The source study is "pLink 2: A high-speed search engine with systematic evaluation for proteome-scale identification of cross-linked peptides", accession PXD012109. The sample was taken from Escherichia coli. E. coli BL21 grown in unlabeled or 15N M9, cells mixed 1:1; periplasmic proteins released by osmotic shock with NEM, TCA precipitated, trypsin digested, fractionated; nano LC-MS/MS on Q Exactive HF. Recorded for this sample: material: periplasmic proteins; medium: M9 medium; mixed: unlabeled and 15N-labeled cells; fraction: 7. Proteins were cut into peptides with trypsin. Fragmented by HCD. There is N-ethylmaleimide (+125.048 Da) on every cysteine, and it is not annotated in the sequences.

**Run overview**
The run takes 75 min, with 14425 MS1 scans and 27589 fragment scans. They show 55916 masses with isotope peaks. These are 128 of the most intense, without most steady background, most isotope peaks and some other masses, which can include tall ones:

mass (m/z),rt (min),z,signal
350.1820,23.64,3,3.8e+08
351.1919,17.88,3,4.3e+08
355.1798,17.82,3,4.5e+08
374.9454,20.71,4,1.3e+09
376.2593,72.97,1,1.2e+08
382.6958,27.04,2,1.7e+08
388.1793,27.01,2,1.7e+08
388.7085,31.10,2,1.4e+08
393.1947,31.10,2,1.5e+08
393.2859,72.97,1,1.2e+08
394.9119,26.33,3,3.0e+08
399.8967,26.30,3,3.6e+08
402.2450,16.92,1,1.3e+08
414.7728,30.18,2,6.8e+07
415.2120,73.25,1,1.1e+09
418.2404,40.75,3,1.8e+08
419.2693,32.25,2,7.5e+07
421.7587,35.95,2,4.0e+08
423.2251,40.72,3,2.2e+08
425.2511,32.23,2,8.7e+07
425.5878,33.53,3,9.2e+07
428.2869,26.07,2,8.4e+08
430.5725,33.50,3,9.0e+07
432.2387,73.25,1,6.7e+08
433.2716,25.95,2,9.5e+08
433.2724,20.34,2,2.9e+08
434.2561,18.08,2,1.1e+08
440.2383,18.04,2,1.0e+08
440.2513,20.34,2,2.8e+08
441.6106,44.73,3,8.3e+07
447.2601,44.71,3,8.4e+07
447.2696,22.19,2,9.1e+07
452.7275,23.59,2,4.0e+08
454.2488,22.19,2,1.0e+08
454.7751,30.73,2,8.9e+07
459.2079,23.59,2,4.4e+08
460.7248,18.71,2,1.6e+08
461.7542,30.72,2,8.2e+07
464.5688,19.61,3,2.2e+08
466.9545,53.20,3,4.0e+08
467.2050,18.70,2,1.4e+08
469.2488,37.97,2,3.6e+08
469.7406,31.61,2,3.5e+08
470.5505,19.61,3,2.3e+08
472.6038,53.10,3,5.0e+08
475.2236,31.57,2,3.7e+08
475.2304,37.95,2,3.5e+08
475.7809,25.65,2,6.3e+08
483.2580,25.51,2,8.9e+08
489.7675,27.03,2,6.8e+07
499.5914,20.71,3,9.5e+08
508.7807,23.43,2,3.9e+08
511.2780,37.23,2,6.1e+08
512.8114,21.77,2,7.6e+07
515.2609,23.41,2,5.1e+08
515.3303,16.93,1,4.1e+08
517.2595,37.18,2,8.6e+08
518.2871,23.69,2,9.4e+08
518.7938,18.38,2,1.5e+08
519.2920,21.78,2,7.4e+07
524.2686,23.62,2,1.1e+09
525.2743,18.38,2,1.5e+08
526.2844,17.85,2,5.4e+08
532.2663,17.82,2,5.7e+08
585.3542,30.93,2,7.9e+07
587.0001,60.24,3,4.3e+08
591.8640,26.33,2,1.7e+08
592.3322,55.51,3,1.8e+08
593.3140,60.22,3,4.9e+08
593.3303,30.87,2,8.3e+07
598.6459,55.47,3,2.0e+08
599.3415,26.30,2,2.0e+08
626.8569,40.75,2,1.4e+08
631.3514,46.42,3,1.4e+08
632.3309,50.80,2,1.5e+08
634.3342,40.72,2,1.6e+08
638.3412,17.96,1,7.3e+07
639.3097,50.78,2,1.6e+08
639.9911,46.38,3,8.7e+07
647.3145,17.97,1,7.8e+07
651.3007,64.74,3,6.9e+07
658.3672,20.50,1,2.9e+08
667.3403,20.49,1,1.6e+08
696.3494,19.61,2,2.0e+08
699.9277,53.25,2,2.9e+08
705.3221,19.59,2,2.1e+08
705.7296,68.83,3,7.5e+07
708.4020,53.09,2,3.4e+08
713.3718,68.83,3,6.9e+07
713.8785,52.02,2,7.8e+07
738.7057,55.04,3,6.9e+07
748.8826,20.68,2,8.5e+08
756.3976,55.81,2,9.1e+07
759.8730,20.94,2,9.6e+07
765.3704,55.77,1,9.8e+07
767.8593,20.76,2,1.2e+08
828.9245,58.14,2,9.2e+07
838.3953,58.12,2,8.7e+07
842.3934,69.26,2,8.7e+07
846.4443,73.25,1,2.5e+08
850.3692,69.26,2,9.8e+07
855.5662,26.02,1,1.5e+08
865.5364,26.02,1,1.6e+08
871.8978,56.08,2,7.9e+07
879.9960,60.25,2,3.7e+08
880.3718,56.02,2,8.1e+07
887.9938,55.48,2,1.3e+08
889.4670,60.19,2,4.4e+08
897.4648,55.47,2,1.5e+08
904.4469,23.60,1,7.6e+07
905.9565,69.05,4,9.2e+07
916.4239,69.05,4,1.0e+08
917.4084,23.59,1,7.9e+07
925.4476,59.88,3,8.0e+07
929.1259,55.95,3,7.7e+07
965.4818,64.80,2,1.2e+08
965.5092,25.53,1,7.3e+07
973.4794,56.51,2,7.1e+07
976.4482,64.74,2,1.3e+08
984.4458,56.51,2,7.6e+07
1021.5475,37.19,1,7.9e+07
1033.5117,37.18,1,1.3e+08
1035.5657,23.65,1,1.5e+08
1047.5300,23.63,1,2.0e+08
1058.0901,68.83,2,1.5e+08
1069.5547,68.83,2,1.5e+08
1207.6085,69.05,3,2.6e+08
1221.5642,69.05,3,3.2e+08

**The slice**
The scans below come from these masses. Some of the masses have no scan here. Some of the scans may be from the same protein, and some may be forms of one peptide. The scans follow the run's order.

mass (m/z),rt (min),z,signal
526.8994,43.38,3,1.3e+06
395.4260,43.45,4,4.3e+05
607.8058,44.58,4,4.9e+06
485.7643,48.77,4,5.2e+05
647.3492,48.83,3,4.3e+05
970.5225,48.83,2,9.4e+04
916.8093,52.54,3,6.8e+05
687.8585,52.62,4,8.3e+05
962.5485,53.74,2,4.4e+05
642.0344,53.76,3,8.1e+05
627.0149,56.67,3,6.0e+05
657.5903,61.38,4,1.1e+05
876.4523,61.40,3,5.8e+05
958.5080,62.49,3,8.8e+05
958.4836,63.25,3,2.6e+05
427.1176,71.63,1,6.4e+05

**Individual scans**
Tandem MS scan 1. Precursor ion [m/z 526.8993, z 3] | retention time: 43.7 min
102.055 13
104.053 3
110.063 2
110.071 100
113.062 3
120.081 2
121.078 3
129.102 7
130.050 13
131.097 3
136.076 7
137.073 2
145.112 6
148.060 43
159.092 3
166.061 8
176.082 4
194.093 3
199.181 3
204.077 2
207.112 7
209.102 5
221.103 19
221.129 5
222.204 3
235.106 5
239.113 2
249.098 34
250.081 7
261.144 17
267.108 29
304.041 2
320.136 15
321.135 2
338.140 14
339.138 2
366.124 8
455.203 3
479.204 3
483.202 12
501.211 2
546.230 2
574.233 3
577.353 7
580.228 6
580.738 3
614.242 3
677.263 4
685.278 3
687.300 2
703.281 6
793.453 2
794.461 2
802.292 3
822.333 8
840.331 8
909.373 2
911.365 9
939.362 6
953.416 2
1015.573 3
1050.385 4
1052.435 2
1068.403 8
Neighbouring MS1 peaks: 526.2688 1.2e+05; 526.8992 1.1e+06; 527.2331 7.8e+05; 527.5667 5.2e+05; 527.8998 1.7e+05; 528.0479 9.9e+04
Hits:
* AYMAHCHLLEHE, 0.95
Fragment ions:
102.055 imm. E
104.053 imm. M
110.071 imm. H
130.050 y1-H2O
136.076 imm. Y
148.060 y1
207.112 a2
209.102 AH internal
235.106 b2
267.108 y2-H2O
479.204 CHL internal
574.233 b5
802.292 b6
939.362 b7
1052.435 b8

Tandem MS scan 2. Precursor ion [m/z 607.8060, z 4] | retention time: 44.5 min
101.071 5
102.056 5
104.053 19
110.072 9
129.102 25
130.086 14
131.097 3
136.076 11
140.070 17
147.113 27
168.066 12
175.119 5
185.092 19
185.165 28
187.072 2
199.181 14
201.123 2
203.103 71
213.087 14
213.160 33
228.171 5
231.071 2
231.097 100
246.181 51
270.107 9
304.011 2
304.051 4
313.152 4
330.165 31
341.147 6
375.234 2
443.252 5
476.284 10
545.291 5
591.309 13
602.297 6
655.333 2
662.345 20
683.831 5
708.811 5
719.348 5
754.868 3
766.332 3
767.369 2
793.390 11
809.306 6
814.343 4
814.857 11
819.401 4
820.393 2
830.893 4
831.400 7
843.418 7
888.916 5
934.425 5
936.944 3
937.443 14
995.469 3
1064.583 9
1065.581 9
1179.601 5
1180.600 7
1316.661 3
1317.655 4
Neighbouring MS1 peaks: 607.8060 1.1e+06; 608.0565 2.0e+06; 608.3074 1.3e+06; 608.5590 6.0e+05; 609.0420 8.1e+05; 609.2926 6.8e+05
Hits: unidentified

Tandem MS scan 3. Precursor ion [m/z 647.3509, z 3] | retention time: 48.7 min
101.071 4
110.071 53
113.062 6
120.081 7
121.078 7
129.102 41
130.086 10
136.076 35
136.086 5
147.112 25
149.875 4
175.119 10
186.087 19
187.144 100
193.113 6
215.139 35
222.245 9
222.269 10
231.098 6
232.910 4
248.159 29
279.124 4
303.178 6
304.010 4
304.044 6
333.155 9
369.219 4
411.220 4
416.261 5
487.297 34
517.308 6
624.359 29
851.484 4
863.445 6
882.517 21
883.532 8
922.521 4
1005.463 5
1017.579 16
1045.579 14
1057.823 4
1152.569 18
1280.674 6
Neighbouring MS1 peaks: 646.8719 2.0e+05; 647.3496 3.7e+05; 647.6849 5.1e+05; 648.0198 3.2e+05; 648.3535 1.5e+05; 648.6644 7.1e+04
Hits:
* TLANFLKDDANIHAIQR, 0.99
Fragment ions:
101.071 imm. Q
110.071 imm. H
120.081 imm. F
175.119 y1
186.087 AN internal
187.144 a2
215.139 b2
303.178 y2
333.155 ANF internal
369.219 y6(2+)
416.261 y3
487.297 y4
624.359 y5
851.484 y7
863.445 y15(2+)
922.521 y8
1152.569 y10
1280.674 y11

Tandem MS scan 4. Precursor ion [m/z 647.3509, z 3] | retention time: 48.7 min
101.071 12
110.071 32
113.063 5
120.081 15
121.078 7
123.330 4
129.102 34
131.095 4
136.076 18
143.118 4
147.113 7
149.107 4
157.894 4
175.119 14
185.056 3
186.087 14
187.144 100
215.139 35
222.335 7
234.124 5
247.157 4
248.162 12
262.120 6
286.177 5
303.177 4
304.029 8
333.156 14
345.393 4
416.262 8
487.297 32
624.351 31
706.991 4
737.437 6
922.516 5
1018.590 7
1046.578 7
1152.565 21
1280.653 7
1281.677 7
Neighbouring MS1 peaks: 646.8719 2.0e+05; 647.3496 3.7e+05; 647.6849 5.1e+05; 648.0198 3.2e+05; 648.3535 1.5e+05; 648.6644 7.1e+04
The same precursor as scan 3 and at about the same time. The peaks in common include scan 3's y1, y2, y3, y4, y5, y8, y10 and y11.
Hits:
* TLANFLKDDANIHAIQR, 0.99
Fragment ions:
101.071 imm. Q
110.071 imm. H
120.081 imm. F
175.119 y1
186.087 AN internal
187.144 a2
215.139 b2
234.124 NF-CO internal
262.120 NF internal
286.177 b3
303.177 y2
333.156 ANF internal
416.262 y3
487.297 y4
624.351 y5
737.437 y6
922.516 y8
1152.565 y10
1280.653 y11

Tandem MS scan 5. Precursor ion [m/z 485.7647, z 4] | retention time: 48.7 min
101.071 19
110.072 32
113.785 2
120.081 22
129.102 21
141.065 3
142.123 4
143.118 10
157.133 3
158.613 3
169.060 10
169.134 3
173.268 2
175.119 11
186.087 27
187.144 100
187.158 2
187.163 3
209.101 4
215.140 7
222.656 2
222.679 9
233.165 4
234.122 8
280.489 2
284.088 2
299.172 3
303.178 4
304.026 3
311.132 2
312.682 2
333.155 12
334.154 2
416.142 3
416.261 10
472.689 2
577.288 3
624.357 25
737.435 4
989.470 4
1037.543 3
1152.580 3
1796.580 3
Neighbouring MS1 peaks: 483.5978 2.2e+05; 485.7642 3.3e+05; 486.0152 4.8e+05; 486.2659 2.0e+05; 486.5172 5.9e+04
The same neutral mass as scan 3, in a different charge state and at about the same time. Recurring here: scan 3's b2, y1, y2, y3, y5 and y10.
Hits:
* TLANFLKDDANIHAIQR, 0.99
Fragment ions:
101.071 imm. Q
110.072 imm. H
120.081 imm. F
175.119 y1
186.087 AN internal
187.144 a2
209.101 HA internal
215.140 b2
299.172 LAN internal
303.178 y2
312.682 y5(2+)
333.155 ANF internal
416.142 DDAN internal
416.261 y3
624.357 y5
737.435 y6
1037.543 y9
1152.580 y10

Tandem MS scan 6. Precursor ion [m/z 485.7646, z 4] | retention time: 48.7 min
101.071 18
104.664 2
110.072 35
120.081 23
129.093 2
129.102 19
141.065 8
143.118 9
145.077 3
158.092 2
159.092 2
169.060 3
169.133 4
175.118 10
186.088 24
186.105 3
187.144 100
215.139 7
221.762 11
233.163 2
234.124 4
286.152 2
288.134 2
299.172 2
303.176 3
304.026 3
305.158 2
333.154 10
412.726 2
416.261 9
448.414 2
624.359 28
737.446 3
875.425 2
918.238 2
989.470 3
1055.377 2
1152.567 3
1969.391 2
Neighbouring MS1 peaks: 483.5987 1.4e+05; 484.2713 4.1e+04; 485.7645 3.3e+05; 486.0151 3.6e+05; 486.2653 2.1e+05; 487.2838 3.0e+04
The same precursor as scan 5 and at about the same time. Recurring here: that scan's b2, y1, y2, y3, y5, y6 and y10.
Hits:
* TLANFLKDDANIHAIQR, 0.90
Fragment ions:
101.071 imm. Q
110.072 imm. H
120.081 imm. F
158.092 y1-NH3
175.118 y1
186.088 AN internal
187.144 a2
215.139 b2
286.152 y2-NH3
299.172 LAN internal
303.176 y2
333.154 ANF internal
416.261 y3
624.359 y5
737.446 y6
1152.567 y10

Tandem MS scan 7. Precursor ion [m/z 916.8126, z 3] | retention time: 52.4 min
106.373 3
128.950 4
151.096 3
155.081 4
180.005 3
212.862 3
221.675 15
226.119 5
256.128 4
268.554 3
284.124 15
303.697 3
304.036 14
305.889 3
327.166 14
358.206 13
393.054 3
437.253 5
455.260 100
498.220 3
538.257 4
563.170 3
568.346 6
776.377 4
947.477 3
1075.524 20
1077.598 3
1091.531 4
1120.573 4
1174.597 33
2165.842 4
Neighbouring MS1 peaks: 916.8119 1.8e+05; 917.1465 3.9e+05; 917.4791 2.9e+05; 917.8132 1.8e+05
Hits:
* TTLHWHGLEVPGEVDGGPQGIIPPGGK, 0.90
Fragment ions:
155.081 PG internal
226.119 PQ internal
284.124 PGE internal
358.206 y4
455.260 y5
498.220 PGEVD internal
568.346 y6
776.377 b6
1075.524 b9
1077.598 y12
1174.597 b10

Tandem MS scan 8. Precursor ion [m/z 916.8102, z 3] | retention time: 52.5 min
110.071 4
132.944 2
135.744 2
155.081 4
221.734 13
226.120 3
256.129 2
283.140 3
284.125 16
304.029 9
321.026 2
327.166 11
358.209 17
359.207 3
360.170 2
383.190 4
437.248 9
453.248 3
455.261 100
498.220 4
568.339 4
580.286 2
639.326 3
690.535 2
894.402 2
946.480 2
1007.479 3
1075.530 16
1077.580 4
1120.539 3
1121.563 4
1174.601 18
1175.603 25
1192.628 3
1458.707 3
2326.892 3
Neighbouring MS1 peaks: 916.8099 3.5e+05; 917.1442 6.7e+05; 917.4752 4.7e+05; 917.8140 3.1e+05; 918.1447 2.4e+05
Same precursor as scan 7 and at about the same time. Recurring here: that scan's b9, b10, y4, y5 and y6.
Hits:
* TTLHWHGLEVPGEVDGGPQGIIPPGGK, 0.90
Fragment ions:
110.071 imm. H
155.081 PG internal
226.120 PQ internal
283.140 GPQ internal
284.125 PGE internal
358.209 y4
383.190 EVPG internal
453.248 b4
455.261 y5
498.220 PGEVD internal
568.339 y6
639.326 b5
946.480 b8
1075.530 b9
1174.601 b10
1175.603 y13-NH3
1192.628 y13

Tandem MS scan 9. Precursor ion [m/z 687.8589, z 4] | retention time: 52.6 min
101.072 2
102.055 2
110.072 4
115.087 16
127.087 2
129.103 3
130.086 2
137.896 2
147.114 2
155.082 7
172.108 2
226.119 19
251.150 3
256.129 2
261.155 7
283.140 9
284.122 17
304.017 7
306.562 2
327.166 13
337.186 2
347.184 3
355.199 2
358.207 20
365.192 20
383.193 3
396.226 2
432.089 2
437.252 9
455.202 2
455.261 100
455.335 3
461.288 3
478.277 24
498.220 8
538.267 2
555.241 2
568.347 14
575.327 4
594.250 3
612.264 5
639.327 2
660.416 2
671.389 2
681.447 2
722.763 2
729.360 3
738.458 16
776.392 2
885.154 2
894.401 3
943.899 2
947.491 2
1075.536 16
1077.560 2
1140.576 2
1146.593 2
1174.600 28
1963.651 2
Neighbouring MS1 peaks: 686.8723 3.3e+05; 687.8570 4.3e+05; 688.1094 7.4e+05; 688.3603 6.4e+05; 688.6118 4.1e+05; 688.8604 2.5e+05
The same neutral mass as scan 8, in a different charge state and at about the same time. Recurring here: that scan's b5, b9, b10, y4, y5 and y6.
Hits:
* TTLHWHGLEVPGEVDGGPQGIIPPGGK, 0.90
Fragment ions:
101.072 imm. Q
102.055 imm. E
110.072 imm. H
127.087 PG-CO internal
129.103 y1-H2O
130.086 y1-NH3
147.114 y1
155.082 PG internal
226.119 PQ internal
251.150 LH internal
261.155 y3
283.140 GPQ internal
284.122 PGE internal
358.207 y4
383.193 EVPG internal
396.226 PQGI internal
455.261 y5
498.220 PGEVD internal
538.267 b9(2+)
555.241 PGEVDG internal
568.347 y6
639.327 b5
729.360 b13(2+)
738.458 y8
776.392 b6
1075.536 b9
1174.600 b10

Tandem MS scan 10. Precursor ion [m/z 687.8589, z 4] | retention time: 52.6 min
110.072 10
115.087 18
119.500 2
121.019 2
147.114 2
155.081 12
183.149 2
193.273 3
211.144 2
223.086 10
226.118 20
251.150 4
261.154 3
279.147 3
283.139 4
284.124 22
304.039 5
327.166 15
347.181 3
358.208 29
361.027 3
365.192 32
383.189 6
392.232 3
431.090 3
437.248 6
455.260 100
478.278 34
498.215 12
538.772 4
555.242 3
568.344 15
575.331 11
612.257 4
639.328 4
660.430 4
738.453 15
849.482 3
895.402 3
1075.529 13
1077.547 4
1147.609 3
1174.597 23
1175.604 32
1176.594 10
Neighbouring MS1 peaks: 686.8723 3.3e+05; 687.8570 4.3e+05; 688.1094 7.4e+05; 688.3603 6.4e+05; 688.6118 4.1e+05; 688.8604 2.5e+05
The same precursor as scan 9 and at about the same time. The peaks in common include that scan's b9, b10, y1, y3, y4, y5, y6 and y8.
Hits:
* TTLHWHGLEVPGEVDGGPQGIIPPGGK, 0.90
Fragment ions:
110.072 imm. H
147.114 y1
155.081 PG internal
183.149 IP-CO internal
211.144 IP internal
226.118 PQ internal
251.150 LH internal
261.154 y3
283.139 GPQ internal
284.124 PGE internal
358.208 y4
383.189 EVPG internal
455.260 y5
498.215 PGEVD internal
555.242 PGEVDG internal
568.344 y6
639.328 b5
738.453 y8
849.482 y9-NH3
1075.529 b9
1174.597 b10
1175.604 y13-NH3

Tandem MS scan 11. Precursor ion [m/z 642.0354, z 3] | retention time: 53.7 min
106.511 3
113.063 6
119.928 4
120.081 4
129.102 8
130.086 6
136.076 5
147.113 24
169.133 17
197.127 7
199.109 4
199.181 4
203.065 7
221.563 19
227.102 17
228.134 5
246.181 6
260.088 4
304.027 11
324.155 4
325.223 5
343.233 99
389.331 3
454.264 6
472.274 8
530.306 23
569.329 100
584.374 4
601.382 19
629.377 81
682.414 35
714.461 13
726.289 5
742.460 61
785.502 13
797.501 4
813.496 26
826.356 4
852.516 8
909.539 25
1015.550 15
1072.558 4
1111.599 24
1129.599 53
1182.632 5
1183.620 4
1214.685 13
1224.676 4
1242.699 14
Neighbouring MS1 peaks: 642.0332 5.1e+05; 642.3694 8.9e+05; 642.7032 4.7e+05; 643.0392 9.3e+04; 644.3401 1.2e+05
Hits:
* RPLYVIASDGGLLPEPVK, 0.99
Fragment ions:
129.102 y1-H2O
130.086 y1-NH3
136.076 imm. Y
147.113 y1
169.133 PV-CO internal
197.127 PV internal
199.109 PE-CO internal
203.065 SD internal
227.102 PE internal
228.134 GGL internal
246.181 y2
260.088 SDG internal
324.155 PEP internal
325.223 y3-H2O
343.233 y3
454.264 y4-H2O
472.274 y4
530.306 b4
569.329 y5
601.382 a5
629.377 b5
682.414 y6
714.461 a6
742.460 b6
785.502 a7
813.496 b7
852.516 y8
909.539 y9
1015.550 b9
1111.599 y11
1129.599 b11
1182.632 y12
1224.676 b12-H2O

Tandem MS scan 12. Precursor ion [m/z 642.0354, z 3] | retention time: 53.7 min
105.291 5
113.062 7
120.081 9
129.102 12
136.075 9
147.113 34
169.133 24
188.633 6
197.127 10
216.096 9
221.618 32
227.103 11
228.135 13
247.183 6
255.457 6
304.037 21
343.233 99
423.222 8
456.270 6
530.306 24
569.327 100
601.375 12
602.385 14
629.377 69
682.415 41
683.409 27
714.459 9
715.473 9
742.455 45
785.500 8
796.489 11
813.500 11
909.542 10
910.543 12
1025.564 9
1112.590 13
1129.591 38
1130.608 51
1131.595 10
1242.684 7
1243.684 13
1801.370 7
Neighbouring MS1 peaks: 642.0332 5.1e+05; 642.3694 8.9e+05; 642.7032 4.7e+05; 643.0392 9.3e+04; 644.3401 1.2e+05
The same precursor as scan 11 and at about the same time. Recurring here: scan 11's b6, b7, b11, y1, y3, y5, y6 and y9.
Hits:
* RPLYVIASDGGLLPEPVK, 0.99
Fragment ions:
129.102 y1-H2O
136.075 imm. Y
147.113 y1
169.133 PV-CO internal
197.127 PV internal
227.103 PE internal
228.135 GGL internal
343.233 y3
423.222 PEPV internal
530.306 b4
569.327 y5
629.377 b5
682.415 y6
742.455 b6
785.500 a7
813.500 b7
909.542 y9
1112.590 b11-NH3
1129.591 b11
1242.684 b12

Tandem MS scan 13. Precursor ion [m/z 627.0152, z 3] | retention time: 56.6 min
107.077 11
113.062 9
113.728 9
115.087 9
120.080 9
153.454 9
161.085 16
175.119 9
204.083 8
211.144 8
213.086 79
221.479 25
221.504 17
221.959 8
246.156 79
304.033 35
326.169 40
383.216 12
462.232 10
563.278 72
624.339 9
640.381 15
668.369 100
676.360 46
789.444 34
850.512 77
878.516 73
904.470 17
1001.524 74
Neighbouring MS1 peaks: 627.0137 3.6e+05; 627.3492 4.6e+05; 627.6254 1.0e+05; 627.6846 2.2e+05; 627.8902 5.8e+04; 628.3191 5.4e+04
Hits:
* AERPTLPIPDLLTTDAR, 0.99
Fragment ions:
175.119 y1
211.144 LP internal
213.086 PD internal
246.156 y2
326.169 IPD internal
383.216 b7(2+)
462.232 y4
563.278 y5
640.381 a6
668.369 b6
676.360 y6
789.444 y7
850.512 a8
878.516 b8
904.470 y8
1001.524 y9

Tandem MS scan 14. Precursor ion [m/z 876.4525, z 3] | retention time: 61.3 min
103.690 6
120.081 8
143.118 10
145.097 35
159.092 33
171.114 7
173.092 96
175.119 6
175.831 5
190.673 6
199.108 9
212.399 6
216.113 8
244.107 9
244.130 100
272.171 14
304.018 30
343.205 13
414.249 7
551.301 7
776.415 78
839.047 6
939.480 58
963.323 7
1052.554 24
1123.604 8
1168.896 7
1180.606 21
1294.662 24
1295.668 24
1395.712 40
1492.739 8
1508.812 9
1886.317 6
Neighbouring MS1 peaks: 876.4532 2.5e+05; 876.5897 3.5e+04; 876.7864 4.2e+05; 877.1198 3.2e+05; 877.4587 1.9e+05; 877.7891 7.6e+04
Hits:
* TAAVGWFGDTLLTNGAIYPQHAAPR, 0.99
Fragment ions:
120.081 imm. F
143.118 AV-CO internal
145.097 a2
159.092 imm. W
171.114 AV internal
173.092 b2
175.119 y1
216.113 GW-CO internal
244.107 GW internal
244.130 b3
272.171 y2
343.205 y3
414.249 y4
551.301 y5
776.415 y7
939.480 y8
1052.554 y9
1123.604 y10
1180.606 y11
1294.662 y12
1295.668 y12 M+1
1395.712 y13
1508.812 y14

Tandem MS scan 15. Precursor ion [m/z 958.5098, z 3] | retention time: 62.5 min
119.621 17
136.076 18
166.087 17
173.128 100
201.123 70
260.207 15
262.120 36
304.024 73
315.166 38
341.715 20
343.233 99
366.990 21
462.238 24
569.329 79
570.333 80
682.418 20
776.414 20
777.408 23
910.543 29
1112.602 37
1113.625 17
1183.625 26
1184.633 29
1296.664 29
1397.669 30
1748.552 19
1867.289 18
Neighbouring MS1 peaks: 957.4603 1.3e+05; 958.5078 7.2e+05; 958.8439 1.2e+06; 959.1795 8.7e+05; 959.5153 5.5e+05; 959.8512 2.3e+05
Compared with scan 11, this peptide measures about 949.42 Da heavier. The peaks in common include that scan's y3, y5 and y6.
Hits:
* SLNFATSDNRPLYVIASDGGLLPEPVK, 0.60
* other, 0.40
Fragment ions:
136.076 imm. Y
173.128 a2
201.123 b2
262.120 NF internal
315.166 b3
343.233 y3
462.238 b4
569.329 y5
682.418 y6

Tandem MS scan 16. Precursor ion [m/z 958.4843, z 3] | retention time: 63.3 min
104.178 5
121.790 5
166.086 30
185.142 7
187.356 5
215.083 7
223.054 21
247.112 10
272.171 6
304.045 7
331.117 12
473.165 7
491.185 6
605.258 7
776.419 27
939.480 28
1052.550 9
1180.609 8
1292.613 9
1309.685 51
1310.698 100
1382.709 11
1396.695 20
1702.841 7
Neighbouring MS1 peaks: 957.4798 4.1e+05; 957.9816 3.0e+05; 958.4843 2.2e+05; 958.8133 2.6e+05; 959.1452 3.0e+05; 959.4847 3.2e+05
Compared with scan 14, the neutral mass is about 246.10 Da heavier. Recurring here: that scan's y2, y7, y8, y9 and y11.
Hits:
* VM(+15.99)TAAVGWFGDTLLTNGAIYPQHAAPR, 0.60
* other, 0.40
Fragment ions:
247.112 b2
272.171 y2
776.419 y7
939.480 y8
1052.550 y9
1180.609 y11

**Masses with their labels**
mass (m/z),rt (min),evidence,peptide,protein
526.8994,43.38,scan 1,AYMAHCHLLEHE,cueO
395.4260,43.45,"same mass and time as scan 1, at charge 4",AYMAHCHLLEHE,cueO
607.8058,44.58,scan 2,not assigned,-
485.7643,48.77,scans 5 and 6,TLANFLKDDANIHAIQR,gmhA
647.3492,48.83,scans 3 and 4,TLANFLKDDANIHAIQR,gmhA
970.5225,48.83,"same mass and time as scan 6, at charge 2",TLANFLKDDANIHAIQR,gmhA
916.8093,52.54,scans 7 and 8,TTLHWHGLEVPGEVDGGPQGIIPPGGK,cueO
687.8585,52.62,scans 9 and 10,TTLHWHGLEVPGEVDGGPQGIIPPGGK,cueO
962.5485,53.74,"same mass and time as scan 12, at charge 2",RPLYVIASDGGLLPEPVK,cueO
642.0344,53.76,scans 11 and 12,RPLYVIASDGGLLPEPVK,cueO
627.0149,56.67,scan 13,AERPTLPIPDLLTTDAR,cueO
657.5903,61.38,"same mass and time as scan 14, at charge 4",TAAVGWFGDTLLTNGAIYPQHAAPR,cueO
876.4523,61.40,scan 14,TAAVGWFGDTLLTNGAIYPQHAAPR,cueO
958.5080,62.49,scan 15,SLNFATSDNRPLYVIASDGGLLPEPVK (uncertain),"cueO, if the peptide is right"
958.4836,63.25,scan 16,VM(+15.99)TAAVGWFGDTLLTNGAIYPQHAAPR (uncertain),"cueO, if the peptide is right"
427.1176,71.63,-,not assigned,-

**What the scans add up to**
- Scans 1, 7, 8, 9, 10, 11, 12, 13 and 14: 5 peptides of Multicopper oxidase CueO (cueO, Q8X947). These scans cover residues 29-45, 98-124, 204-228, 252-269 and 495-506 of its 516 residues. Scans 15 and 16 may belong here too.